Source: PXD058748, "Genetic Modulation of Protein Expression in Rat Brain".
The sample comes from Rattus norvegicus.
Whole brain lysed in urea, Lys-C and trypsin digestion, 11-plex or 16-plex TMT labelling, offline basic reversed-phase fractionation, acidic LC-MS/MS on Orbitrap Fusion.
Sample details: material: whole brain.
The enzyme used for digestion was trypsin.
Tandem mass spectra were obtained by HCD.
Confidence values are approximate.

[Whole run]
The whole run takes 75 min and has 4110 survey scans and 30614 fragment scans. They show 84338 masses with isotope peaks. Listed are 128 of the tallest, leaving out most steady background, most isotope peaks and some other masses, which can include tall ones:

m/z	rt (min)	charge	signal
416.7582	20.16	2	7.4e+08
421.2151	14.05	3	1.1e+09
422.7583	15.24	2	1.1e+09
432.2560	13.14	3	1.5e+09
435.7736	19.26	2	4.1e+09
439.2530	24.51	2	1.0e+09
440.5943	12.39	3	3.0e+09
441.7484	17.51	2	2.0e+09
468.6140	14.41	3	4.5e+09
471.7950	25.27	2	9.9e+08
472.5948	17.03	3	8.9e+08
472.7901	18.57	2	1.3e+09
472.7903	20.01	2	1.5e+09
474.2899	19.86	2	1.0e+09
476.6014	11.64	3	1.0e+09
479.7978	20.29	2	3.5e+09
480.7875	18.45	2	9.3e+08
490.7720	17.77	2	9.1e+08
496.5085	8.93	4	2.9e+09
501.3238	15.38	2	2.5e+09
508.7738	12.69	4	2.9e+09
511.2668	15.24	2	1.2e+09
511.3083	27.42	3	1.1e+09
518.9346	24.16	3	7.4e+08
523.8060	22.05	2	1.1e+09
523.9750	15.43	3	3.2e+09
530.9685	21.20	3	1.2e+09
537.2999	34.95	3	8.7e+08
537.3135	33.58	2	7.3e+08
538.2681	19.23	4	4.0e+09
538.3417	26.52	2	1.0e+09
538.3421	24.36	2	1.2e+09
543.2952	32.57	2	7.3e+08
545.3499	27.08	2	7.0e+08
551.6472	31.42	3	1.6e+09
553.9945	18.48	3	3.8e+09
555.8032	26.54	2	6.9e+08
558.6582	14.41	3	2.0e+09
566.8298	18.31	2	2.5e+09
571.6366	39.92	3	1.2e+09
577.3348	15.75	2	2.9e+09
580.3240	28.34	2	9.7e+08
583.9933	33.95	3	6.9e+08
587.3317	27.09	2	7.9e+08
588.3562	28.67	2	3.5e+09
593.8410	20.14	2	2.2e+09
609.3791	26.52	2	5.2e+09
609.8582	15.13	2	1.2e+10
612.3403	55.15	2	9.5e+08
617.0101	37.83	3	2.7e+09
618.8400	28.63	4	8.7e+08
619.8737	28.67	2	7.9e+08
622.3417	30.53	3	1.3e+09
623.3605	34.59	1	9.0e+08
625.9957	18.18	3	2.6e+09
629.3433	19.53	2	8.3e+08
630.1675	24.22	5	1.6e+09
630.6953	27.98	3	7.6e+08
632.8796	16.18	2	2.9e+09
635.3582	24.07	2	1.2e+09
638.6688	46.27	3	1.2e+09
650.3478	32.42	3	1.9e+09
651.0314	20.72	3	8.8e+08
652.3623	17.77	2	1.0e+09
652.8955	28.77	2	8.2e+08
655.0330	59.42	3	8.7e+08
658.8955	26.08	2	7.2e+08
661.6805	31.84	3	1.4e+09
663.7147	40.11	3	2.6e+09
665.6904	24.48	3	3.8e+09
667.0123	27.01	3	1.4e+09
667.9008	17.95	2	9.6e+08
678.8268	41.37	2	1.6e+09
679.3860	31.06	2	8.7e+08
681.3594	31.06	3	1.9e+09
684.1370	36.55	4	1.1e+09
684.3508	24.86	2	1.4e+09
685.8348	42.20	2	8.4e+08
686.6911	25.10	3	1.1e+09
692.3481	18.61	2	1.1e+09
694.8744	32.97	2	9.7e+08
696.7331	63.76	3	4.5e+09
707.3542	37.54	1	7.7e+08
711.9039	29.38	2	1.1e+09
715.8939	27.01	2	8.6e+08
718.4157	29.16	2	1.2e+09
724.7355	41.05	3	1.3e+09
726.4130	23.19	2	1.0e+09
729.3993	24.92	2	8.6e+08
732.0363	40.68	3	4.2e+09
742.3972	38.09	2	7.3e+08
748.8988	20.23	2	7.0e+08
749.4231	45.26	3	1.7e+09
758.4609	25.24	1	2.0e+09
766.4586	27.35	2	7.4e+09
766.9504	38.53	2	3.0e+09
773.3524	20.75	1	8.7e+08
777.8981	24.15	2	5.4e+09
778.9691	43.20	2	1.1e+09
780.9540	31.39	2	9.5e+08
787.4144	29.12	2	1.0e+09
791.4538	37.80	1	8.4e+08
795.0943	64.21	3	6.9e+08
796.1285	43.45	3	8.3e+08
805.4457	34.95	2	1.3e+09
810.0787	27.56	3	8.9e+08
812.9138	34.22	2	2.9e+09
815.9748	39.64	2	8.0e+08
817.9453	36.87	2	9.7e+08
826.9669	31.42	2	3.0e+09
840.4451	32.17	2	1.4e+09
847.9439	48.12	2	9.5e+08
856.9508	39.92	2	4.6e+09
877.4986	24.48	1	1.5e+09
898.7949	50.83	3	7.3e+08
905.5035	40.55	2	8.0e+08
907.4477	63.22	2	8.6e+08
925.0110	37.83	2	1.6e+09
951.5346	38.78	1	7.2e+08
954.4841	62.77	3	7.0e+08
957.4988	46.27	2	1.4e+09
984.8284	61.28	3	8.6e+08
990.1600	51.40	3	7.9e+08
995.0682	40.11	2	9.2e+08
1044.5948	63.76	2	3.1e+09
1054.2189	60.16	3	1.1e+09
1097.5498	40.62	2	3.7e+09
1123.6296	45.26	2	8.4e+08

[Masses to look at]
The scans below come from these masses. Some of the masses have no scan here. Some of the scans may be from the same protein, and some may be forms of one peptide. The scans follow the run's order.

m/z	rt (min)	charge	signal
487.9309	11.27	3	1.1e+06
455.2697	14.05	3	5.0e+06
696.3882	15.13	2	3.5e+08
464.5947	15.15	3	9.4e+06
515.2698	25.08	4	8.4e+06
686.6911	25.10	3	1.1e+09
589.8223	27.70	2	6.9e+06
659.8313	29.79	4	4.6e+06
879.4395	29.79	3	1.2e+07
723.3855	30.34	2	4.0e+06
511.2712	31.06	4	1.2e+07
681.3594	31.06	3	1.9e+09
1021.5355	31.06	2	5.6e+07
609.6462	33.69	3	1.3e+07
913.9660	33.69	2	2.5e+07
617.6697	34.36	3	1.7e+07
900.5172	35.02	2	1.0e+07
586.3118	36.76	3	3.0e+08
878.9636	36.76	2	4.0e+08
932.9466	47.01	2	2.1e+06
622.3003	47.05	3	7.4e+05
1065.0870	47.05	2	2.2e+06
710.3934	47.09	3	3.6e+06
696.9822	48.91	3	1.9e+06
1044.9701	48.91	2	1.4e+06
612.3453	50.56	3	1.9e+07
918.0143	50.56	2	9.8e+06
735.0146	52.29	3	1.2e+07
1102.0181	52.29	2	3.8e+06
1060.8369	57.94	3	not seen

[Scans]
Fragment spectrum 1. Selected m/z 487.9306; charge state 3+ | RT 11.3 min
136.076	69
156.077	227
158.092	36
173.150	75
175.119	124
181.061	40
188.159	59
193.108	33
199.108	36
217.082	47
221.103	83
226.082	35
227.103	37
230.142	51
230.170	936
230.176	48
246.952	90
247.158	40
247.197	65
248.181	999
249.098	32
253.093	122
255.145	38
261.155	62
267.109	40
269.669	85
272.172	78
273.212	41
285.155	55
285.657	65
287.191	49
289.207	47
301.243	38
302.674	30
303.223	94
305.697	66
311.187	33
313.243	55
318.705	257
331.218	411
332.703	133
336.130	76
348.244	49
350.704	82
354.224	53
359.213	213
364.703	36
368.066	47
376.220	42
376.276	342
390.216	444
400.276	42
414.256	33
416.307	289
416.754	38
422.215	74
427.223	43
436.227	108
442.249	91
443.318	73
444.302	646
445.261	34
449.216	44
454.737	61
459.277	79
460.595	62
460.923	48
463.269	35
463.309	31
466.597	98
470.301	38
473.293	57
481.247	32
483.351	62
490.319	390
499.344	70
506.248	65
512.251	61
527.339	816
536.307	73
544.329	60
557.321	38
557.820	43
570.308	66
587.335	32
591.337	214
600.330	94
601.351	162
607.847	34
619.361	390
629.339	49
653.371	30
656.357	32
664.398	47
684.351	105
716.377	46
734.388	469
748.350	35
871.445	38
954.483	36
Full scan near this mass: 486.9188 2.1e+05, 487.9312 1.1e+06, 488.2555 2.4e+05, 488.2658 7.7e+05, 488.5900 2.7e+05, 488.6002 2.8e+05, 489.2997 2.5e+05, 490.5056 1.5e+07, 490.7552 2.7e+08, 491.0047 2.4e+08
Ion assignments: 376.276 [y1 +K[TMT6plex]]; 490.319 [y2 +N]; 619.361 [y3 +E]; 734.388 [y4 +D]; 871.445 [y5 +H]; 436.227 [y5++]; 331.218 [b1 +[TMT6plex]-T]; 444.302 [b2 +I]; 591.337 [b3 +M[Oxidation]]; 364.703 [b4++ +H]; 422.215 [b5++ +D]; 473.293 [y2-NH3]; 601.351 [y3-H2O]; 716.377 [y4-H2O]; 427.223 [y5-H2O++]; 954.483 [y6-CH4SO]; 527.339 [b3-CH4SO]; 664.398 [b4-CH4SO]; 303.223 [a1]; 416.307 [a2]; 466.597 [p-CH4SO+++]; 230.170 [intact tag]
Peptide call: [TMT6plex]-TIM[Oxidation]HDENK[TMT6plex] (near certain, 99%)

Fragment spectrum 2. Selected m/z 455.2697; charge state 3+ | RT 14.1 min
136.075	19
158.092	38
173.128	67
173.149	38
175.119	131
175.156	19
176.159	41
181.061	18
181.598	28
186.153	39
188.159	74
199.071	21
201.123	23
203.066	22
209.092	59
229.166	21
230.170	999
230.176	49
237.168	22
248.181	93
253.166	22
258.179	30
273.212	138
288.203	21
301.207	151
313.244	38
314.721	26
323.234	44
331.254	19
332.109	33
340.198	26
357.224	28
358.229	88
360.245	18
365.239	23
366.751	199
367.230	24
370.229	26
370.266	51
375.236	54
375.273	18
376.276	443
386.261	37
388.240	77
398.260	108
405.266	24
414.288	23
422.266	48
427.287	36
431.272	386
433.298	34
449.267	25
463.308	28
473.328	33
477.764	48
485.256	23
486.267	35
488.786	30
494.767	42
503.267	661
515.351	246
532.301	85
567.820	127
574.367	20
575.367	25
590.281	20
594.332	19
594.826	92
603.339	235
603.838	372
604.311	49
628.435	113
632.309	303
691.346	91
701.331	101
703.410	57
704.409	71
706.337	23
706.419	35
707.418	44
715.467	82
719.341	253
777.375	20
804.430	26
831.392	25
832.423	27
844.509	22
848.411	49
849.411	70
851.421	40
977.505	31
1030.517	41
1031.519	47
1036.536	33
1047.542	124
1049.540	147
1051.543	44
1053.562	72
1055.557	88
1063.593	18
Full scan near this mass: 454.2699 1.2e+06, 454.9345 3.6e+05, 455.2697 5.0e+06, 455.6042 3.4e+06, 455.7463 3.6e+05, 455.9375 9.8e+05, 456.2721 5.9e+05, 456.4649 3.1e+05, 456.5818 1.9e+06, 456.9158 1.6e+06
Ion assignments: 376.276 [y1 +K[TMT6plex]]; 323.234 [y3++ +LR]; 366.751 [y4++ +S]; 431.272 [y5++ +E]; 488.786 [y6++ +D]; 1063.593 [y7 +S]; 532.301 [y7++]; 301.207 [b1 +[TMT6plex]-A]; 388.240 [b2 +S]; 503.267 [b3 +D]; 632.309 [b4 +E]; 719.341 [b5 +S]; 832.423 [b6 +L]; 494.767 [b7++ +R]; 515.351 [y2-NH3]; 258.179 [y2-NH3++]; 628.435 [y3-NH3]; 314.721 [y3-NH3++]; 715.467 [y4-NH3]; 844.509 [y5-NH3]; 422.266 [y5-H2O++]; 370.229 [b2-H2O]; 485.256 [b3-H2O]; 701.331 [b5-H2O]; 273.212 [a1]; 360.245 [a2]; 604.311 [a4]; 691.346 [a5]; 804.430 [a6]; 449.267 [p-H2O+++]; 173.128 [int. SL-CO]; 201.123 [int. SL]; 203.066 [int. SD]; 332.109 [int. SDE]; 357.224 [int. SLR]; 486.267 [int. ESLR]; 230.170 [intact tag]
Peptide call: [TMT6plex]-ASDESLRK[TMT6plex] (near certain, 99%)

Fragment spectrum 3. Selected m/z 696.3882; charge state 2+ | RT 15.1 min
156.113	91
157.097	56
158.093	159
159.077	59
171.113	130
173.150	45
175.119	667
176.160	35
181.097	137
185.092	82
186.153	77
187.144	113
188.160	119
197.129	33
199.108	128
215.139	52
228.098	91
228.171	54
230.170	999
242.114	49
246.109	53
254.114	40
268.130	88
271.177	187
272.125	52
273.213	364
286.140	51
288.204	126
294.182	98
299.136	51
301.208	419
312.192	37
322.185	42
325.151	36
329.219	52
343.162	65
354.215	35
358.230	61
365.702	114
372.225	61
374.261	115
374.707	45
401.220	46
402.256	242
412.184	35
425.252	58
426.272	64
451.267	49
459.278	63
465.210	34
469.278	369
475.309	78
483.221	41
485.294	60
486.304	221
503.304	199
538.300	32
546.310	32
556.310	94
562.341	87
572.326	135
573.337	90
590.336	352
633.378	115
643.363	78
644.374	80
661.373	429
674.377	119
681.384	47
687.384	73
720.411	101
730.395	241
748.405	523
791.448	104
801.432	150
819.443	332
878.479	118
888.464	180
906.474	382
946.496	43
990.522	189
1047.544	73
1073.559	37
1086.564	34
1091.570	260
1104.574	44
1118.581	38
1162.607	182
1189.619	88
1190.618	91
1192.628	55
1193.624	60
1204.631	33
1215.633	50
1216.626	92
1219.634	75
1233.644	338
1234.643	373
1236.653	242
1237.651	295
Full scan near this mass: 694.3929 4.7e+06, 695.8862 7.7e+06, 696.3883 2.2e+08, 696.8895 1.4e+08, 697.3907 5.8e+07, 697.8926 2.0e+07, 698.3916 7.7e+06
Ion assignments: 175.119 [y1 +R]; 288.204 [y2 +L]; 486.304 [y4 +PT]; 573.337 [y5 +S]; 644.374 [y6 +A]; 990.522 [y10]; 1091.570 [y11 +T]; 301.208 [b1 +[TMT6plex]-A]; 402.256 [b2 +T]; 503.304 [b3 +T]; 590.336 [b4 +S]; 661.373 [b5 +A]; 748.405 [b6 +S]; 819.443 [b7 +A]; 906.474 [b8 +S]; 1104.574 [b10 +PT]; 158.093 [y1-NH3]; 271.177 [y2-NH3]; 372.225 [y3-NH3]; 469.278 [y4-NH3]; 556.310 [y5-NH3]; 1073.559 [y11-H2O]; 485.294 [b3-H2O]; 572.326 [b4-H2O]; 643.363 [b5-H2O]; 730.395 [b6-H2O]; 801.432 [b7-H2O]; 888.464 [b8-H2O]; 1086.564 [b10-H2O]; 273.213 [a1]; 374.261 [a2]; 475.309 [a3]; 562.341 [a4]; 633.378 [a5]; 720.411 [a6]; 791.448 [a7]; 878.479 [a8]; 687.384 [p-H2O++]; 157.097 [int. SP-CO]; 159.077 [int. SA]; 171.113 [int. PT-CO]; 181.097 [int. PT-H2O]; 185.092 [int. SP]; 187.144 [int. TL-CO]; 197.129 [int. TL-H2O]; 199.108 [int. PT]; 215.139 [int. TL]; 228.098 [int. SAS-H2O]; 246.109 [int. SAS]; 268.130 [int. SPT-H2O]; 286.140 [int. SPT]; 294.182 [int. PTL-H2O]; 312.192 [int. PTL]; 343.162 [int. SASP]; 230.170 [intact tag]
Peptide call: [TMT6plex]-ATTSASASPTLR (near certain, 99%)

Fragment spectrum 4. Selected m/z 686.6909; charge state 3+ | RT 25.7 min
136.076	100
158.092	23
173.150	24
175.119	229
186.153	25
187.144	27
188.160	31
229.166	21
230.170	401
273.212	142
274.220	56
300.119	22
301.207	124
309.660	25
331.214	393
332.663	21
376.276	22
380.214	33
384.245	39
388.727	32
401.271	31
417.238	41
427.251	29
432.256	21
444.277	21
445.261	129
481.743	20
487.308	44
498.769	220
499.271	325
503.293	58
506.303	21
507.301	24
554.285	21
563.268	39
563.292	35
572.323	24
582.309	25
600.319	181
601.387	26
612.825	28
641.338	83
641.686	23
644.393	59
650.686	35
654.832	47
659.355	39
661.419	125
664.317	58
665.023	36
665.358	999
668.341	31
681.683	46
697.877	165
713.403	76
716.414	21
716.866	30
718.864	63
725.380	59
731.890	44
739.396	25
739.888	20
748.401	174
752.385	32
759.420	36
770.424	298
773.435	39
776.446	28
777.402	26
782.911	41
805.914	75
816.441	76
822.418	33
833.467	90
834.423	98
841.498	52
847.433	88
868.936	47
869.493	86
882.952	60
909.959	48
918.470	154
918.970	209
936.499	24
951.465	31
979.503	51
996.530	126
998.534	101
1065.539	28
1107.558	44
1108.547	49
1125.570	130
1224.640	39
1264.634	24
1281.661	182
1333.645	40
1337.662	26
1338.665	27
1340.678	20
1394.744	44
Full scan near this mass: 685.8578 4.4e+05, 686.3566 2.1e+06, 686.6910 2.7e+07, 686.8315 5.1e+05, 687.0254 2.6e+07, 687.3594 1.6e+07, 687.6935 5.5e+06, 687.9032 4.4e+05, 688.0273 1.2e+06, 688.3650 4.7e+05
Ion assignments: 175.119 [y1 +R]; 661.419 [y3 +K[TMT6plex]E]; 331.214 [y3++]; 776.446 [y4 +D]; 388.727 [y4++]; 833.467 [y5 +G]; 417.238 [y5++]; 996.530 [y6 +Y]; 498.769 [y6++]; 1125.570 [y7 +E]; 563.292 [y7++]; 1224.640 [y8 +V]; 612.825 [y8++]; 1281.661 [y9 +G]; 641.338 [y9++]; 1394.744 [y10 +L]; 697.877 [y10++]; 748.401 [y11++ +T]; 499.271 [y11+++]; 805.914 [y12++ +D]; 301.207 [b1 +[TMT6plex]-A]; 563.268 [b3 +M[Oxidation]D]; 664.317 [b4 +T]; 777.402 [b5 +L]; 834.423 [b6 +G]; 158.092 [y1-NH3]; 644.393 [y3-NH3]; 759.420 [y4-NH3]; 380.214 [y4-NH3++]; 816.441 [y5-NH3]; 979.503 [y6-NH3]; 1107.558 [y7-H2O]; 1108.547 [y7-NH3]; 554.285 [y7-H2O++]; 1264.634 [y9-NH3]; 739.396 [y11-H2O++]; 739.888 [y11-NH3++]; 384.245 [b2-CH4SO]; 600.319 [b4-CH4SO]; 713.403 [b5-CH4SO]; 770.424 [b6-CH4SO]; 869.493 [b7-CH4SO]; 998.534 [b8-CH4SO]; 1333.645 [b11-CH4SO]; 273.212 [a1]; 665.358 [p-CH4SO+++]; 487.308 [int. K[TMT6plex]E]; 659.355 [int. GDK[TMT6plex]E]; 136.076 [Imm-Y]; 230.170 [intact tag]
Peptide call: [TMT6plex]-AM[Oxidation]DTLGVEYGDK[TMT6plex]ER (near certain, 99%)

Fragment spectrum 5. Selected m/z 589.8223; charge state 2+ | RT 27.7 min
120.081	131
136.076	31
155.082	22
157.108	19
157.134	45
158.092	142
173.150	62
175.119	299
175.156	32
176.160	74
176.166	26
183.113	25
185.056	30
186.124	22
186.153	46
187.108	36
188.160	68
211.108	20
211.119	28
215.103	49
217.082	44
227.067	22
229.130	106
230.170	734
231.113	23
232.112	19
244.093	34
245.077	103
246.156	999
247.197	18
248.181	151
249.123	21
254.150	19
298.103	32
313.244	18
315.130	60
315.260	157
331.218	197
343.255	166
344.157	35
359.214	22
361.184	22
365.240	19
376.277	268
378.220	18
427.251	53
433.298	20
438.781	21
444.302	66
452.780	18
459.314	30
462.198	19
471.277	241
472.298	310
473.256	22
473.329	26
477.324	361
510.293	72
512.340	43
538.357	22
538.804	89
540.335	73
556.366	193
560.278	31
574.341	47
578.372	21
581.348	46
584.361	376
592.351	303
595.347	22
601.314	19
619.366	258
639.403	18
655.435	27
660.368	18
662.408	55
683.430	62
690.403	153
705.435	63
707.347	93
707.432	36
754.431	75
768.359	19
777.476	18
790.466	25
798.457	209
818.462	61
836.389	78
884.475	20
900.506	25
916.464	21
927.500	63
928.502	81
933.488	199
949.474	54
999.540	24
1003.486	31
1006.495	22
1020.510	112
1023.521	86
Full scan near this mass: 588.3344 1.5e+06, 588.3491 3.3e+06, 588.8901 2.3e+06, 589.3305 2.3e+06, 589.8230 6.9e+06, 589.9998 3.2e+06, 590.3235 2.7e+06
Ion assignments: 175.119 [y1 +R]; 246.156 [y2 +A]; 361.184 [y3 +D]; 560.278 [y5 +AQ]; 707.347 [y6 +F]; 836.389 [y7 +E]; 343.255 [b1 +[TMT6plex]-L]; 472.298 [b2 +E]; 619.366 [b3 +F]; 690.403 [b4 +A]; 818.462 [b5 +Q]; 933.488 [b6 +D]; 157.108 [y1-H2O]; 158.092 [y1-NH3]; 229.130 [y2-NH3]; 344.157 [y3-NH3]; 916.464 [b6-NH3]; 315.260 [a1]; 444.302 [a2]; 662.408 [a4]; 790.466 [a5]; 315.130 [int. AQD]; 462.198 [int. FAQD]; 120.081 [Imm-F]; 230.170 [intact tag]
Peptide call: [TMT6plex]-LEFAQDAR (near certain, 99%)

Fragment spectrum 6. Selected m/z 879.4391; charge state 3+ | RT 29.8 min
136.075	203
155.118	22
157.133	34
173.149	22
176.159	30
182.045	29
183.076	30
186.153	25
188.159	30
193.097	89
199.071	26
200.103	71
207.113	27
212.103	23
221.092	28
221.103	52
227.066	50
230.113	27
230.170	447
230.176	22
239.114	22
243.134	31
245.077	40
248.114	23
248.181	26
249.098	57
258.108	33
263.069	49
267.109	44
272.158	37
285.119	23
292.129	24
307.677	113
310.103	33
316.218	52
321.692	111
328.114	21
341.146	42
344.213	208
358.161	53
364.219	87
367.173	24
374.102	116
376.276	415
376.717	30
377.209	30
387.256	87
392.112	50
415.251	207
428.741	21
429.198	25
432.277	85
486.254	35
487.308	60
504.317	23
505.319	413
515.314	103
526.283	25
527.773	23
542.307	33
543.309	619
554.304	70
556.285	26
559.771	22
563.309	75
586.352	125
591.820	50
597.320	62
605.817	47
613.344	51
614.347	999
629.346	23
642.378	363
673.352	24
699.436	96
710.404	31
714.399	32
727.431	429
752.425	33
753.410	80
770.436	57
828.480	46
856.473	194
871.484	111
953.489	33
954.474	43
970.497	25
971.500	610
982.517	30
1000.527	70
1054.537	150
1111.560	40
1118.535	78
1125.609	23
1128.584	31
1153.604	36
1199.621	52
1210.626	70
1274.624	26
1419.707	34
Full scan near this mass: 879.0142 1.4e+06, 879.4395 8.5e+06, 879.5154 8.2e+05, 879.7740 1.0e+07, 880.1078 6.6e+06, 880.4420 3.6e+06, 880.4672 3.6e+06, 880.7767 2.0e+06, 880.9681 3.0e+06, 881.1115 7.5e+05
Ion assignments: 376.276 [y1 +K[TMT6plex]]; 505.319 [y2 +E]; 642.378 [y3 +H]; 321.692 [y3++]; 770.436 [y4 +Q]; 871.484 [y5 +T]; 1000.527 [y6 +E]; 1128.584 [y7 +Q]; 1199.621 [y8 +A]; 1419.707 [y10 +GY]; 344.213 [b1 +[TMT6plex]-N]; 415.251 [b2 +A]; 543.309 [b3 +Q]; 614.347 [b4 +A]; 727.431 [b5 +I]; 856.473 [b6 +E]; 971.500 [b7 +D]; 1118.535 [b8 +M[Oxidation]]; 1274.624 [b10 +VG]; 487.308 [y2-H2O]; 752.425 [y4-H2O]; 753.410 [y4-NH3]; 376.717 [y4-H2O++]; 377.209 [y4-NH3++]; 982.517 [y6-H2O]; 1111.560 [y7-NH3]; 556.285 [y7-NH3++]; 526.283 [b3-NH3]; 597.320 [b4-NH3]; 710.404 [b5-NH3]; 953.489 [b7-H2O]; 954.474 [b7-NH3]; 1054.537 [b8-CH4SO]; 1153.604 [b9-CH4SO]; 1210.626 [b10-CH4SO]; 316.218 [a1]; 387.256 [a2]; 515.314 [a3]; 586.352 [a4]; 699.436 [a5]; 828.480 [a6]; 193.097 [int. GY-CO]; 200.103 [int. AQ]; 212.103 [int. TQ-H2O]; 221.092 [int. GY]; 227.066 [int. ED-H2O]; 230.113 [int. TQ]; 239.114 [int. HE-CO]; 243.134 [int. IE]; 245.077 [int. ED]; 249.098 [int. HE-H2O]; 258.108 [int. QE]; 263.069 [int. DM[Oxidation]]; 267.109 [int. HE]; 292.129 [int. GYA]; 358.161 [int. IED]; 367.173 [int. TQH]; 374.102 [int. EDM[Oxidation]-H2O]; 392.112 [int. EDM[Oxidation]]; 429.198 [int. AIED]; 136.075 [Imm-Y]; 230.170 [intact tag]
Peptide call: [TMT6plex]-NAQAIEDM[Oxidation]VGYAQETQHEK[TMT6plex] (near certain, 99%)

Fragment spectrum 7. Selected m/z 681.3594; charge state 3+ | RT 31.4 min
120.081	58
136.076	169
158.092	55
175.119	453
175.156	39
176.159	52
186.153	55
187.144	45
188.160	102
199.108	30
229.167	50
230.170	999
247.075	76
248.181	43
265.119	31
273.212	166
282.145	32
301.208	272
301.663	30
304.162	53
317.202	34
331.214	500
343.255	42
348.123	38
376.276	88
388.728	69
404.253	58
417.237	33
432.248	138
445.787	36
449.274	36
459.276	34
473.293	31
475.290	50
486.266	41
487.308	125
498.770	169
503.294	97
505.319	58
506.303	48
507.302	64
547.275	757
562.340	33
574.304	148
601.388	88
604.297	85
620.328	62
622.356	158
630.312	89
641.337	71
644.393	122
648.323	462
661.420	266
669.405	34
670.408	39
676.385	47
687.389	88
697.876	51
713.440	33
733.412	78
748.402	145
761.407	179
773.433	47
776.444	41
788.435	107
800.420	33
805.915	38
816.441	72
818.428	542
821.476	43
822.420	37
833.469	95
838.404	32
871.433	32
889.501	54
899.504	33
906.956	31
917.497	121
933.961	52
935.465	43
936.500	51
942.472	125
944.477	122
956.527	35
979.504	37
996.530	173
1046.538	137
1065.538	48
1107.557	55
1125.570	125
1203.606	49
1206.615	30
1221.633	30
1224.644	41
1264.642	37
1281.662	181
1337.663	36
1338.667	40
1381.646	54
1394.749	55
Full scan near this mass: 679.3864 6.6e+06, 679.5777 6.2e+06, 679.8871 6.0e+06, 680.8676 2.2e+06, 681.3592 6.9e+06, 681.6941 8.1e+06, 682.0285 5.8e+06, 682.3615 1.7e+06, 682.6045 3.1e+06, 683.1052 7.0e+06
Against scan 4, the neutral mass is about 15.99 Da lighter. Recurring here: that scan's y7, y8, y9, y9++, y10, y10++, y11++ and y12++. Shifted by that mass: that scan's b3 to 547.275, b4 to 648.323, b5 to 761.407, b6 to 818.428.
Ion assignments: 175.119 [y1 +R]; 304.162 [y2 +E]; 661.420 [y3 +K[TMT6plex]]; 331.214 [y3++]; 776.444 [y4 +D]; 388.728 [y4++]; 833.469 [y5 +G]; 417.237 [y5++]; 996.530 [y6 +Y]; 498.770 [y6++]; 1125.570 [y7 +E]; 1224.644 [y8 +V]; 1281.662 [y9 +G]; 641.337 [y9++]; 1394.749 [y10 +L]; 697.876 [y10++]; 748.402 [y11++ +T]; 805.915 [y12++ +D]; 871.433 [y13++ +M]; 301.208 [b1 +[TMT6plex]-A]; 432.248 [b2 +M]; 547.275 [b3 +D]; 648.323 [b4 +T]; 761.407 [b5 +L]; 818.428 [b6 +G]; 917.497 [b7 +V]; 1046.538 [b8 +E]; 1381.646 [b11 +YGD]; 158.092 [y1-NH3]; 644.393 [y3-NH3]; 816.441 [y5-NH3]; 979.504 [y6-NH3]; 1107.557 [y7-H2O]; 1264.642 [y9-NH3]; 630.312 [b4-H2O]; 800.420 [b6-H2O]; 273.212 [a1]; 404.253 [a2]; 620.328 [a4]; 733.412 [a5]; 889.501 [a7]; 247.075 [int. MD]; 348.123 [int. MDT]; 473.293 [int. DK[TMT6plex]]; 487.308 [int. K[TMT6plex]E]; 136.076 [Imm-Y]; 230.170 [intact tag]
Peptide call: [TMT6plex]-AMDTLGVEYGDK[TMT6plex]ER (near certain, 99%)

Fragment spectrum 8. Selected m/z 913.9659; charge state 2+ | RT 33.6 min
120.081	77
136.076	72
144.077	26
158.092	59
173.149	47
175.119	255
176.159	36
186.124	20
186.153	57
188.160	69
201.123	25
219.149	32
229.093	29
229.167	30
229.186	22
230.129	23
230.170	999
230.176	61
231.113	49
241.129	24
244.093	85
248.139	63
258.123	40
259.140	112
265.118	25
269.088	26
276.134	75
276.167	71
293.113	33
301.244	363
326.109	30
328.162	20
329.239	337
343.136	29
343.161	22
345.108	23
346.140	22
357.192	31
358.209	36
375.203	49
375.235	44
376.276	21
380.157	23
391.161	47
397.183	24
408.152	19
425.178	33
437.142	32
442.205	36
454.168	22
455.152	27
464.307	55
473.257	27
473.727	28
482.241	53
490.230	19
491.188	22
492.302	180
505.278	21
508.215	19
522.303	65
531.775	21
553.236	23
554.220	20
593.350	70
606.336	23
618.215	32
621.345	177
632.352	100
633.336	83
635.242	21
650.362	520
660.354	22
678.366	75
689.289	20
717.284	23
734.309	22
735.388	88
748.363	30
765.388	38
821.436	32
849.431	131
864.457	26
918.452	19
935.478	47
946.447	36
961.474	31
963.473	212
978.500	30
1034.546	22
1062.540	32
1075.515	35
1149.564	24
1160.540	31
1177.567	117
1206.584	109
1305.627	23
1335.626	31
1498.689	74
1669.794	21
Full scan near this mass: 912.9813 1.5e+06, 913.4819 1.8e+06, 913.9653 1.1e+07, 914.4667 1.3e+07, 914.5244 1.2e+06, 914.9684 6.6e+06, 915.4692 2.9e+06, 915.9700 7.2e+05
Ion assignments: 175.119 [y1 +R]; 276.167 [y2 +T]; 375.235 [y3 +V]; 522.303 [y4 +F]; 650.362 [y5 +Q]; 765.388 [y6 +D]; 864.457 [y7 +V]; 978.500 [y8 +N]; 1149.564 [y10 +GN]; 1206.584 [y11 +G]; 1335.626 [y12 +E]; 1498.689 [y13 +Y]; 329.239 [b1 +[TMT6plex]-V]; 492.302 [b2 +Y]; 621.345 [b3 +E]; 678.366 [b4 +G]; 735.388 [b5 +G]; 849.431 [b6 +N]; 963.473 [b7 +N]; 1062.540 [b8 +V]; 1177.567 [b9 +D]; 1305.627 [b10 +Q]; 158.092 [y1-NH3]; 259.140 [y2-NH3]; 358.209 [y3-NH3]; 505.278 [y4-NH3]; 632.352 [y5-H2O]; 633.336 [y5-NH3]; 748.363 [y6-NH3]; 961.474 [y8-NH3]; 1075.515 [y9-NH3]; 660.354 [b4-H2O]; 946.447 [b7-NH3]; 1160.540 [b9-NH3]; 301.244 [a1]; 464.307 [a2]; 593.350 [a3]; 821.436 [a6]; 935.478 [a7]; 1034.546 [a8]; 201.123 [int. VT]; 229.093 [int. NN]; 244.093 [int. DQ]; 248.139 [int. QF-CO]; 265.118 [int. YE-CO]; 276.134 [int. QF]; 293.113 [int. YE]; 328.162 [int. NNV]; 343.136 [int. GGNN]; 343.161 [int. VDQ]; 375.203 [int. QFV]; 391.161 [int. DQF]; 490.230 [int. VDQF]; 120.081 [Imm-F]; 136.076 [Imm-Y]; 230.170 [intact tag]
Peptide call: [TMT6plex]-VYEGGNNVDQFVTR (near certain, 99%)

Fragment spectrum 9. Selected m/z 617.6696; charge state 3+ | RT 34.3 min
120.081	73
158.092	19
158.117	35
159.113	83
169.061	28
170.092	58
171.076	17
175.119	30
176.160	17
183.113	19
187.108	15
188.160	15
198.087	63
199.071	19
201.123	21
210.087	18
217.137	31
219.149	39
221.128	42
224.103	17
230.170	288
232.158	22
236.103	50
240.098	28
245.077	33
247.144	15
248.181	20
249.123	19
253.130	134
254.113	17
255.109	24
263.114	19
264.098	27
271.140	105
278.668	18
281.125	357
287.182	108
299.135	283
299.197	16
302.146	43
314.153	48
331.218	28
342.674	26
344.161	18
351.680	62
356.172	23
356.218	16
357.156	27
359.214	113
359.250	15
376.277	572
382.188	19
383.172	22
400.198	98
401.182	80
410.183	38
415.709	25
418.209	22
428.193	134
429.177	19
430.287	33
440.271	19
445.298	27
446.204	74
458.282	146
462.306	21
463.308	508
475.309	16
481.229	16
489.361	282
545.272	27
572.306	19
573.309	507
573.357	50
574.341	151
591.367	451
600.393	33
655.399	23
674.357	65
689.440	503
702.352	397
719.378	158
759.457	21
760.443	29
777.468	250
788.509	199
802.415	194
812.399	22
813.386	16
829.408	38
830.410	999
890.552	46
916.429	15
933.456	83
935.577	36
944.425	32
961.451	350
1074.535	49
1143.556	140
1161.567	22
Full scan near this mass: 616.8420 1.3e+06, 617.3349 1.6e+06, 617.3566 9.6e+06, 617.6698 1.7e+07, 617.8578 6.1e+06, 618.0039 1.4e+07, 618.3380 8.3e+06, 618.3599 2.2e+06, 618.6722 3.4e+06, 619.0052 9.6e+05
Ion assignments: 376.277 [y1 +K[TMT6plex]]; 463.308 [y2 +S]; 232.158 [y2++]; 591.367 [y3 +Q]; 777.468 [y5 +SV]; 890.552 [y6 +L]; 359.214 [b1 +[TMT6plex]-E]; 458.282 [b2 +V]; 573.309 [b3 +D]; 702.352 [b4 +E]; 830.410 [b5 +Q]; 961.451 [b6 +M]; 1074.535 [b7 +L]; 1161.567 [b8 +S]; 359.250 [y1-NH3]; 445.298 [y2-H2O]; 573.357 [y3-H2O]; 574.341 [y3-NH3]; 287.182 [y3-H2O++]; 759.457 [y5-H2O]; 760.443 [y5-NH3]; 440.271 [b2-H2O]; 812.399 [b5-H2O]; 813.386 [b5-NH3]; 944.425 [b6-NH3]; 1143.556 [b8-H2O]; 331.218 [a1]; 430.287 [a2]; 674.357 [a4]; 802.415 [a5]; 933.456 [a6]; 159.113 [int. SV-CO]; 183.113 [int. LS-H2O]; 187.108 [int. SV]; 201.123 [int. LS]; 245.077 [int. DE]; 230.170 [intact tag]
Peptide call: [TMT6plex]-EVDEQMLSVQSK[TMT6plex] (near certain, 99%)

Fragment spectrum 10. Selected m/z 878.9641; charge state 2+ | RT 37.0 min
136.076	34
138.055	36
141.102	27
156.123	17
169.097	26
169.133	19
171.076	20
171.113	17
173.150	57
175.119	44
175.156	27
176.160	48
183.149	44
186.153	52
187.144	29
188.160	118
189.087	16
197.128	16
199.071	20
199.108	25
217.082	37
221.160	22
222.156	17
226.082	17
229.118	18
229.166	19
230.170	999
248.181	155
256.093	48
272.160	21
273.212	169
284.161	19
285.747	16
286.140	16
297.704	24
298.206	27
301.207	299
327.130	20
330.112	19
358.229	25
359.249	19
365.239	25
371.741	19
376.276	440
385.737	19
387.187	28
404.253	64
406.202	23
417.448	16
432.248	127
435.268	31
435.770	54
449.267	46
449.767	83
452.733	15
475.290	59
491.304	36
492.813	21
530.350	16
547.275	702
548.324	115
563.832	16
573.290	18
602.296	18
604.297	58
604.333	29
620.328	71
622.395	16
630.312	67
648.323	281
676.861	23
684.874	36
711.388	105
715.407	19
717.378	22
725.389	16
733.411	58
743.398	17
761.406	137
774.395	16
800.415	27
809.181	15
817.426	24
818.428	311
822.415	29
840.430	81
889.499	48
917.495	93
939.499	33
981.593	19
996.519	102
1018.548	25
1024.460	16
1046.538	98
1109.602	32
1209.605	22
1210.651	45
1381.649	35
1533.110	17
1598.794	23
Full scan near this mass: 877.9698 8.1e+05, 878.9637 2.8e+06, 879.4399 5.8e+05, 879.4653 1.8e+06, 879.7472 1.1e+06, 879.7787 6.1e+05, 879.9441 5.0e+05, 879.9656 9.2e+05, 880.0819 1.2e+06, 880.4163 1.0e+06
Compared with scan 7, the neutral mass is about 285.14 Da lighter. The peaks in common include that scan's b2, b3, b4, b5, b6, b7, b8 and b11. Shifted by that mass: that scan's y3 to 376.276 (y1 here), y4 to 491.304 (y2 here), y5 to 548.324 (y3 here), y6 to 711.388 (y4 here), y7 to 840.430 (y5 here).
Ion assignments: 376.276 [y1 +K[TMT6plex]]; 491.304 [y2 +D]; 548.324 [y3 +G]; 711.388 [y4 +Y]; 840.430 [y5 +E]; 939.499 [y6 +V]; 996.519 [y7 +G]; 1109.602 [y8 +L]; 1210.651 [y9 +T]; 301.207 [b1 +[TMT6plex]-A]; 432.248 [b2 +M]; 547.275 [b3 +D]; 648.323 [b4 +T]; 761.406 [b5 +L]; 818.428 [b6 +G]; 917.495 [b7 +V]; 1046.538 [b8 +E]; 1209.605 [b9 +Y]; 1381.649 [b11 +GD]; 359.249 [y1-NH3]; 822.415 [y5-H2O]; 630.312 [b4-H2O]; 743.398 [b5-H2O]; 800.415 [b6-H2O]; 273.212 [a1]; 404.253 [a2]; 620.328 [a4]; 733.411 [a5]; 889.499 [a7]; 1018.548 [a8]; 171.113 [int. LG]; 189.087 [int. DT-CO]; 199.071 [int. DT-H2O]; 217.082 [int. DT]; 229.118 [int. VE]; 272.160 [int. TLG]; 286.140 [int. GVE]; 387.187 [int. DTLG]; 136.076 [Imm-Y]; 230.170 [intact tag]
Peptide call: [TMT6plex]-AMDTLGVEYGDK[TMT6plex] (near certain, 99%)

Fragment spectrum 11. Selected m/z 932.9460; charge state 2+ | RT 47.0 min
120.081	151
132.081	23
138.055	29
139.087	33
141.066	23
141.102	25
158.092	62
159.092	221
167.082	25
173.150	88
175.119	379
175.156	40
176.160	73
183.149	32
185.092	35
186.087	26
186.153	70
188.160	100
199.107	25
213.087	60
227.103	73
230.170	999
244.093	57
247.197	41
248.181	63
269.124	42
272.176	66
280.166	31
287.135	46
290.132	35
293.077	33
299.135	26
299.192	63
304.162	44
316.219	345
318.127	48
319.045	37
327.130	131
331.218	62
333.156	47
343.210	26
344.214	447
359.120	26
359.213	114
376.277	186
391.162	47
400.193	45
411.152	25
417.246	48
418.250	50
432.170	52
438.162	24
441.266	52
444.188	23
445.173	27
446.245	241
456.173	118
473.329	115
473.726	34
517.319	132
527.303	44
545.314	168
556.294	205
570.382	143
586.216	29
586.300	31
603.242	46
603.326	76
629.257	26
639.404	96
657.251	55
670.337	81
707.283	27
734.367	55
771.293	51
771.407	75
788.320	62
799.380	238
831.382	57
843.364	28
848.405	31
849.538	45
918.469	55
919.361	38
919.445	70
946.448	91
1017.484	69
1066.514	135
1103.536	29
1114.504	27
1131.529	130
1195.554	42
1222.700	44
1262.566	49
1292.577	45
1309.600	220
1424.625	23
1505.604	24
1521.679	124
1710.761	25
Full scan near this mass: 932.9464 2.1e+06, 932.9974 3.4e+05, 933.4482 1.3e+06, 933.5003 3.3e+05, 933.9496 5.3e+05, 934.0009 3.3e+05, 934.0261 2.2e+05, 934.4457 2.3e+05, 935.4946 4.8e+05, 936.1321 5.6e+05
Ion assignments: 175.119 [y1 +R]; 304.162 [y2 +E]; 417.246 [y3 +I]; 603.326 [y4 +W]; 734.367 [y5 +M]; 848.405 [y6 +N]; 919.445 [y7 +A]; 1066.514 [y8 +F]; 1195.554 [y9 +E]; 1309.600 [y10 +N]; 1424.625 [y11 +D]; 1521.679 [y12 +P]; 344.214 [b1 +[TMT6plex]-N]; 441.266 [b2 +P]; 556.294 [b3 +D]; 670.337 [b4 +N]; 799.380 [b5 +E]; 946.448 [b6 +F]; 1017.484 [b7 +A]; 1131.529 [b8 +N]; 1262.566 [b9 +M]; 158.092 [y1-NH3]; 287.135 [y2-NH3]; 586.300 [y4-NH3]; 831.382 [y6-NH3]; 1292.577 [y10-NH3]; 1114.504 [b8-NH3]; 316.219 [a1]; 1103.536 [a8]; 185.092 [int. PD-CO]; 186.087 [int. AN]; 213.087 [int. PD]; 244.093 [int. NE]; 290.132 [int. MW-CO]; 318.127 [int. MW]; 327.130 [int. PDN]; 333.156 [int. FAN]; 359.120 [int. DNE]; 391.162 [int. NEF]; 432.170 [int. NMW]; 456.173 [int. PDNE]; 603.242 [int. PDNEF]; 120.081 [Imm-F]; 159.092 [Imm-W]; 230.170 [intact tag]
Peptide call: [TMT6plex]-NPDNEFANMWIER (near certain, 99%)

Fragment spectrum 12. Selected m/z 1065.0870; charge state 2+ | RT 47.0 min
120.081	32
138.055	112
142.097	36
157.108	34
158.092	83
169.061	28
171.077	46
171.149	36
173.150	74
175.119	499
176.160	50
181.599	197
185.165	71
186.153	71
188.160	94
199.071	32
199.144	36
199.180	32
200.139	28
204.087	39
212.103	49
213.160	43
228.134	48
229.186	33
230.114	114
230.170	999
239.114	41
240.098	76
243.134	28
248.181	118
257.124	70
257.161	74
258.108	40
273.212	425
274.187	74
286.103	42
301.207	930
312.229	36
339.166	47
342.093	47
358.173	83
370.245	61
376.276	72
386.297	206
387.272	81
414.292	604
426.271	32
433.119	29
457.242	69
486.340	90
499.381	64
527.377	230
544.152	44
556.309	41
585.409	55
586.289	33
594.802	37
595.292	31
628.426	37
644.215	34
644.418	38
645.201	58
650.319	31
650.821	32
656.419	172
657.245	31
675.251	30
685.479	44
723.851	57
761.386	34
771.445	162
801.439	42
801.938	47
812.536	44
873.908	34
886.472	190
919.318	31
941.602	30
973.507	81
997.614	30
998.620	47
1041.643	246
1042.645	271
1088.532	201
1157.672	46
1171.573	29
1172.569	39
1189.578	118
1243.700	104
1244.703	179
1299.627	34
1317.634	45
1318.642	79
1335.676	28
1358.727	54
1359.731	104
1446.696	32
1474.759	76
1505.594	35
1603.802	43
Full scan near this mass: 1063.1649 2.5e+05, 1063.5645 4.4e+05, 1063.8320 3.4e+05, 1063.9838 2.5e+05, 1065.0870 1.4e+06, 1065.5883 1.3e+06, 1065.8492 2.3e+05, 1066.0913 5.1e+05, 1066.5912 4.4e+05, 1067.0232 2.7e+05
Ion assignments: 175.119 [y1 +R]; 274.187 [y2 +V]; 387.272 [y3 +L]; 486.340 [y4 +V]; 585.409 [y5 +V]; 812.536 [y7 +QV]; 1041.643 [y9 +TQ]; 1243.700 [y11 +SD]; 1358.727 [y12 +D]; 301.207 [b1 +[TMT6plex]-A]; 414.292 [b2 +L]; 527.377 [b3 +L]; 656.419 [b4 +E]; 771.445 [b5 +D]; 886.472 [b6 +D]; 973.507 [b7 +S]; 1088.532 [b8 +D]; 1189.578 [b9 +T]; 1317.634 [b10 +Q]; 157.108 [y1-H2O]; 158.092 [y1-NH3]; 257.161 [y2-NH3]; 370.245 [y3-NH3]; 1171.573 [b9-H2O]; 1299.627 [b10-H2O]; 273.212 [a1]; 386.297 [a2]; 499.381 [a3]; 628.426 [a4]; 171.149 [int. VV-CO]; 185.165 [int. VL-CO]; 199.144 [int. VV]; 200.139 [int. QV-CO]; 212.103 [int. TQ-H2O]; 213.160 [int. VL]; 228.134 [int. QV]; 230.114 [int. TQ]; 243.134 [int. LE]; 257.124 [int. QQ]; 312.229 [int. VVL]; 358.173 [int. TQQ]; 426.271 [int. QVVV]; 433.119 [int. DDSD]; 457.242 [int. TQQV]; 230.170 [intact tag]; 1042.645 [y9 M+1]; 1172.569 [b9-H2O M+1]
Peptide call: [TMT6plex]-ALLEDDSDTQQVVVLVR (near certain, 99%)

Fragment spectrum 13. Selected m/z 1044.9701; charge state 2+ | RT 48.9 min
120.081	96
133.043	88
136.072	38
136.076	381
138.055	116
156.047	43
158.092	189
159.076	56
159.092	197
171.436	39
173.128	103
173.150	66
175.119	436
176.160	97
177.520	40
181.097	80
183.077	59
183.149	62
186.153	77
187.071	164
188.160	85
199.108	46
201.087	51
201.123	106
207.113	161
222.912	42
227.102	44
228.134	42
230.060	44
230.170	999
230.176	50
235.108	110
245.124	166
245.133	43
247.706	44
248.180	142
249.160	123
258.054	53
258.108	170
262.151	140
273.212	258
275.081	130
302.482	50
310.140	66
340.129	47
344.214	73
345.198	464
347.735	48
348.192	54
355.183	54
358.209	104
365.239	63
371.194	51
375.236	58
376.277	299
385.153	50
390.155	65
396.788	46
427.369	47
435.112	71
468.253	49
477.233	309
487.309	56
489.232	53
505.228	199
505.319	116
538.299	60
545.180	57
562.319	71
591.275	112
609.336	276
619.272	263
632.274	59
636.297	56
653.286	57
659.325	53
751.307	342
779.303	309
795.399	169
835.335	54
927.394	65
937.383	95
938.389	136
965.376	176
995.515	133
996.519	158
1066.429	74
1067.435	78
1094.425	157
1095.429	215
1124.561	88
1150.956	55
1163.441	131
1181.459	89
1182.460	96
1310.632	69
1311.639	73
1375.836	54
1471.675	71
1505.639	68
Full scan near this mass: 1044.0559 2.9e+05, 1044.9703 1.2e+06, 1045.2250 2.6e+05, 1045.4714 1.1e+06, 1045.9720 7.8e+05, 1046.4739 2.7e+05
Ion assignments: 175.119 [y1 +R]; 262.151 [y2 +S]; 375.236 [y3 +L]; 538.299 [y4 +Y]; 609.336 [y5 +A]; 795.399 [y7 +GE]; 995.515 [y9 +SL]; 1124.561 [y10 +E]; 1310.632 [y11 +W]; 345.198 [b1 +[TMT6plex]-D]; 505.228 [b2 +C[Carbamidomethyl]]; 619.272 [b3 +N]; 779.303 [b4 +C[Carbamidomethyl]]; 965.376 [b5 +W]; 1094.425 [b6 +E]; 1181.459 [b7 +S]; 158.092 [y1-NH3]; 245.124 [y2-NH3]; 358.209 [y3-NH3]; 1163.441 [b7-H2O]; 477.233 [a2]; 591.275 [a3]; 751.307 [a4]; 937.383 [a5]; 1066.429 [a6]; 258.108 [int. GEA]; 348.192 [int. AYL]; 371.194 [int. LGEA]; 435.112 [int. C[Carbamidomethyl]NC[Carbamidomethyl]]; 133.043 [Imm-C(cam)]; 136.076 [Imm-Y]; 159.092 [Imm-W]; 230.170 [intact tag]; 996.519 [y9 M+1]; 1067.435 [a6 M+1]; 1182.460 [b7 M+1]; 1311.639 [y11 M+1]
Peptide call: [TMT6plex]-DC[Carbamidomethyl]NC[Carbamidomethyl]WESLGEAYLSR (near certain, 99%)

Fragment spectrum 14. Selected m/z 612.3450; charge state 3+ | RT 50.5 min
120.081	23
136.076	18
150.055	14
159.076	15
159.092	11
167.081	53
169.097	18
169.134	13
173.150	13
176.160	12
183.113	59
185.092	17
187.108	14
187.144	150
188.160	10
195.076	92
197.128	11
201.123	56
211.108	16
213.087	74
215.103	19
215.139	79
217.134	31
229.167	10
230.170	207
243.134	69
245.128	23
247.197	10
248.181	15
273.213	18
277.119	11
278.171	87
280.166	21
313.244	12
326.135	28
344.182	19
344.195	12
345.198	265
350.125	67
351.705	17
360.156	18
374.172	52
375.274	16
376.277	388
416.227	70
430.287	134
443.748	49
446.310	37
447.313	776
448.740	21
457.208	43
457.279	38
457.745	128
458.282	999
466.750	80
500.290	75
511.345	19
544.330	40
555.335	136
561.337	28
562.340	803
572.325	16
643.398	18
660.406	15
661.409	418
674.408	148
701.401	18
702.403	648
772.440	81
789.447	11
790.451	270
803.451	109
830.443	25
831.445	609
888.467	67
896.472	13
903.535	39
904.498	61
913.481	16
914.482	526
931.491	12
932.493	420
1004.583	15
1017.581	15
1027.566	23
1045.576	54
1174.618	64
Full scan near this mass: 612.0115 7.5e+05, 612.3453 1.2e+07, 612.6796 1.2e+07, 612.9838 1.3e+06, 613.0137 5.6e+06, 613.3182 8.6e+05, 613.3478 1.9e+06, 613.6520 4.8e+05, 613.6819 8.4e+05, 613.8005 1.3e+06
Ion assignments: 376.277 [y1 +K[TMT6plex]]; 447.313 [y2 +A]; 562.340 [y3 +D]; 661.409 [y4 +V]; 790.451 [y5 +E]; 903.535 [y6 +L]; 1004.583 [y7 +T]; 345.198 [b1 +[TMT6plex]-D]; 458.282 [b2 +L]; 555.335 [b3 +P]; 702.403 [b4 +F]; 831.445 [b5 +E]; 932.493 [b6 +T]; 1045.576 [b7 +L]; 1174.618 [b8 +E]; 544.330 [y3-H2O]; 643.398 [y4-H2O]; 772.440 [y5-H2O]; 914.482 [b6-H2O]; 1027.566 [b7-H2O]; 430.287 [a2]; 674.408 [a4]; 803.451 [a5]; 904.498 [a6]; 1017.581 [a7]; 187.108 [int. VD-CO]; 187.144 [int. TL-CO]; 197.128 [int. TL-H2O]; 215.103 [int. VD]; 215.139 [int. TL]; 217.134 [int. PF-CO]; 243.134 [int. LE]; 245.128 [int. PF]; 277.119 [int. FE]; 344.182 [int. ETL]; 374.172 [int. PFE]; 120.081 [Imm-F]; 230.170 [intact tag]
Peptide call: [TMT6plex]-DLPFETLEVDAK[TMT6plex] (near certain, 99%)

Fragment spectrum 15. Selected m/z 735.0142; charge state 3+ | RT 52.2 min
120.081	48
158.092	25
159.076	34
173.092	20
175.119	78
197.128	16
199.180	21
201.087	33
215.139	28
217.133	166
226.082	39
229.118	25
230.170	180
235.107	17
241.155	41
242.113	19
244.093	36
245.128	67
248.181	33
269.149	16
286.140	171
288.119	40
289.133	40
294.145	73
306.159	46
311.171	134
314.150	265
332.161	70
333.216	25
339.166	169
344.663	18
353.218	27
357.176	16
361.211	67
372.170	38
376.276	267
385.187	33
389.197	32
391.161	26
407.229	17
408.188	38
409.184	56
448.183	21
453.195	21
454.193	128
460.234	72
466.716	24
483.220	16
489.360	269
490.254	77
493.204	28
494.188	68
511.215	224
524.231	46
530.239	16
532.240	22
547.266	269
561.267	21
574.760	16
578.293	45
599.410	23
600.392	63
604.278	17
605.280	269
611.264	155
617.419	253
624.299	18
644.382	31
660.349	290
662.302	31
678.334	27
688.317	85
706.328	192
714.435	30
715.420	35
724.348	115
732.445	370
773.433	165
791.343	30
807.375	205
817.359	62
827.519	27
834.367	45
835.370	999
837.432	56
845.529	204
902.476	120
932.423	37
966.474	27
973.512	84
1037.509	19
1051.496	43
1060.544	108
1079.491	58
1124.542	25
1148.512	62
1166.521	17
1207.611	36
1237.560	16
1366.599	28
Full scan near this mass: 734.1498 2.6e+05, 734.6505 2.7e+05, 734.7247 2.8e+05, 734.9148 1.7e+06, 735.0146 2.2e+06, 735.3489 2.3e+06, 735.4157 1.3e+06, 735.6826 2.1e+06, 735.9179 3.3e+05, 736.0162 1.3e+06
Ion assignments: 175.119 [y1 +R]; 306.159 [y2 +M]; 453.195 [y3 +M[Oxidation]]; 524.231 [y4 +A]; 611.264 [y5 +S]; 724.348 [y6 +L]; 837.432 [y7 +L]; 966.474 [y8 +E]; 1037.509 [y9 +A]; 1124.542 [y10 +S]; 361.211 [b1 +[TMT6plex]-M]; 490.254 [b2 +E]; 605.280 [b3 +D]; 706.328 [b4 +T]; 835.370 [b5 +E]; 932.423 [b6 +P]; 1079.491 [b7 +F]; 1166.521 [b8 +S]; 1237.560 [b9 +A]; 1366.599 [b10 +E]; 158.092 [y1-NH3]; 289.133 [y2-NH3]; 389.197 [y3-CH4SO]; 460.234 [y4-CH4SO]; 547.266 [y5-CH4SO]; 660.349 [y6-CH4SO]; 773.433 [y7-CH4SO]; 902.476 [y8-CH4SO]; 973.512 [y9-CH4SO]; 1060.544 [y10-CH4SO]; 1207.611 [y11-CH4SO]; 688.317 [b4-H2O]; 817.359 [b5-H2O]; 1148.512 [b8-H2O]; 333.216 [a1]; 678.334 [a4]; 807.375 [a5]; 1051.496 [a7]; 288.119 [int. SAE]; 314.150 [int. PFS-H2O]; 332.161 [int. PFS]; 532.240 [int. PFSAE]; 120.081 [Imm-F]; 230.170 [intact tag]
Peptide call: [TMT6plex]-MEDTEPFSAELLSAM[Oxidation]MR (near certain, 98%)

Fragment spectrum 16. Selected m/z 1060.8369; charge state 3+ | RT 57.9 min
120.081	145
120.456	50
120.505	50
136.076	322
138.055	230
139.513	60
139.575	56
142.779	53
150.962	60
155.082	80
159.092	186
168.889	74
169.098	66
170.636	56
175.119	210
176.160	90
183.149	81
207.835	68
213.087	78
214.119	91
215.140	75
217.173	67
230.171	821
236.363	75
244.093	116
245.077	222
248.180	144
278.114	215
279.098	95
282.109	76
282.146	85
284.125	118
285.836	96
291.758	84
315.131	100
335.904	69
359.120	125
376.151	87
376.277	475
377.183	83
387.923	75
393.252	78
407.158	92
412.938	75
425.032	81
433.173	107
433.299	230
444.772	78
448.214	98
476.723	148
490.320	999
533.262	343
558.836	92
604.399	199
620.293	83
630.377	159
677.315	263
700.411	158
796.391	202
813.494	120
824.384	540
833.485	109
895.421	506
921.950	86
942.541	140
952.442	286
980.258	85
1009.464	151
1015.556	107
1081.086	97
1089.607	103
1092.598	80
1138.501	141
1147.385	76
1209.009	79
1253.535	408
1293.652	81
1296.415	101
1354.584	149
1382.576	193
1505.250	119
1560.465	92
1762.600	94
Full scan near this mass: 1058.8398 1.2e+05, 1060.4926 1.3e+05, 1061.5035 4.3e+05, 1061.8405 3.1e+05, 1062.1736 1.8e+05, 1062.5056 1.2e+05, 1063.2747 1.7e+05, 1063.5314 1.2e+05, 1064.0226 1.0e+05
Ion assignments: 376.277 [y1 +K[TMT6plex]]; 433.299 [y2 +G]; 490.320 [y3 +G]; 533.262 [b3 +[TMT6plex]-GMD]; 620.293 [b4 +S]; 677.315 [b5 +G]; 824.384 [b6 +F]; 895.421 [b7 +A]; 952.442 [b8 +G]; 1009.464 [b9 +G]; 1138.501 [b10 +E]; 1253.535 [b11 +D]; 1382.576 [b12 +E]; 796.391 [a6]; 1354.584 [a12]; 214.119 [int. NV]; 244.093 [int. DQ]; 245.077 [int. ED]; 278.114 [int. YN]; 279.098 [int. YD]; 315.131 [int. DQA]; 359.120 [int. GGED]; 377.183 [int. YNV]; 407.158 [int. YDQ]; 120.081 [Imm-F]; 136.076 [Imm-Y]; 159.092 [Imm-W]; 230.171 [intact tag]
Peptide call: [TMT6plex]-GMDSGFAGGEDEIYNVYDQAWRGGK[TMT6plex] (near certain, 99%)

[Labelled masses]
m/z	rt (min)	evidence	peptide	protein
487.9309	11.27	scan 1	[TMT6plex]-TIM[Oxidation]HDENK[TMT6plex]	Dock1
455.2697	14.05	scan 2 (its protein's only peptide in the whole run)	[TMT6plex]-ASDESLRK[TMT6plex]	Slc20a2 (rests on one peptide)
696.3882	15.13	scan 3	[TMT6plex]-ATTSASASPTLR	Dnajc6
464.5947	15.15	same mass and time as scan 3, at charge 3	[TMT6plex]-ATTSASASPTLR	Dnajc6
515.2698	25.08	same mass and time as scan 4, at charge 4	[TMT6plex]-AM[Oxidation]DTLGVEYGDK[TMT6plex]ER	Gnao1
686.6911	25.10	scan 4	[TMT6plex]-AM[Oxidation]DTLGVEYGDK[TMT6plex]ER	Gnao1
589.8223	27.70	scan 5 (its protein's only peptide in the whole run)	[TMT6plex]-LEFAQDAR	Mical1 (rests on one peptide)
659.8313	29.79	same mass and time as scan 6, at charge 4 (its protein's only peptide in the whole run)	[TMT6plex]-NAQAIEDM[Oxidation]VGYAQETQHEK[TMT6plex]	a variant or close relative of Psmd1 (rests on one peptide)
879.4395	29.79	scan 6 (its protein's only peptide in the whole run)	[TMT6plex]-NAQAIEDM[Oxidation]VGYAQETQHEK[TMT6plex]	a variant or close relative of Psmd1 (rests on one peptide)
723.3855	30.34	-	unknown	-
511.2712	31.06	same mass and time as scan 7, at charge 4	[TMT6plex]-AMDTLGVEYGDK[TMT6plex]ER	Gnao1
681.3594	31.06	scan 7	[TMT6plex]-AMDTLGVEYGDK[TMT6plex]ER	Gnao1
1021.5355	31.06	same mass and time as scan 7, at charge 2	[TMT6plex]-AMDTLGVEYGDK[TMT6plex]ER	Gnao1
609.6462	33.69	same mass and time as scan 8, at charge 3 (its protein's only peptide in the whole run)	[TMT6plex]-VYEGGNNVDQFVTR	Necab2 (rests on one peptide)
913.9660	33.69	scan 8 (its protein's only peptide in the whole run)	[TMT6plex]-VYEGGNNVDQFVTR	Necab2 (rests on one peptide)
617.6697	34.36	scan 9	[TMT6plex]-EVDEQMLSVQSK[TMT6plex]	Tubb4a
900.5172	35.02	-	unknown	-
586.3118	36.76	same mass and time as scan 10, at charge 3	[TMT6plex]-AMDTLGVEYGDK[TMT6plex]	Gnao1
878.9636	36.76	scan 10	[TMT6plex]-AMDTLGVEYGDK[TMT6plex]	Gnao1
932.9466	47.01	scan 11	[TMT6plex]-NPDNEFANMWIER	Dock1
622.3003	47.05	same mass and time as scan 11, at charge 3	[TMT6plex]-NPDNEFANMWIER	Dock1
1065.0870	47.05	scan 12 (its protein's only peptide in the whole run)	[TMT6plex]-ALLEDDSDTQQVVVLVR	Pcdhgc5 (rests on one peptide)
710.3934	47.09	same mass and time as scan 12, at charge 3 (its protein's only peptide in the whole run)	[TMT6plex]-ALLEDDSDTQQVVVLVR	Pcdhgc5 (rests on one peptide)
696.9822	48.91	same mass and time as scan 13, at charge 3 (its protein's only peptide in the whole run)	[TMT6plex]-DC[Carbamidomethyl]NC[Carbamidomethyl]WESLGEAYLSR	Skic3 (rests on one peptide)
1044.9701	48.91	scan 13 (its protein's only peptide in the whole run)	[TMT6plex]-DC[Carbamidomethyl]NC[Carbamidomethyl]WESLGEAYLSR	Skic3 (rests on one peptide)
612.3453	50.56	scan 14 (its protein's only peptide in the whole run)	[TMT6plex]-DLPFETLEVDAK[TMT6plex]	Mrpl39 (rests on one peptide)
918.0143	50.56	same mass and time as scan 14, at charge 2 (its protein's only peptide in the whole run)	[TMT6plex]-DLPFETLEVDAK[TMT6plex]	Mrpl39 (rests on one peptide)
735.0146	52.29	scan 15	[TMT6plex]-MEDTEPFSAELLSAM[Oxidation]MR	Gnao1
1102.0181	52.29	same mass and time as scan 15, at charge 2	[TMT6plex]-MEDTEPFSAELLSAM[Oxidation]MR	Gnao1
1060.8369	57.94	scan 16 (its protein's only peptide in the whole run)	[TMT6plex]-GMDSGFAGGEDEIYNVYDQAWRGGK[TMT6plex]	Snw1 (rests on one peptide)

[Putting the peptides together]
- Scans 1 and 11: 2 peptides of Dedicator of cyto-kinesis 1 (Dock1, A0ABK0LYE1). These scans cover residues 1207-1214 and 1470-1482 of its 1885 residues.
- Scans 4, 7, 10 and 15: 3 peptides of Guanine nucleotide-binding protein G(o) subunit alpha (Gnao1, P59215). These scans cover residues 87-100 and 114-130 of its 354 residues.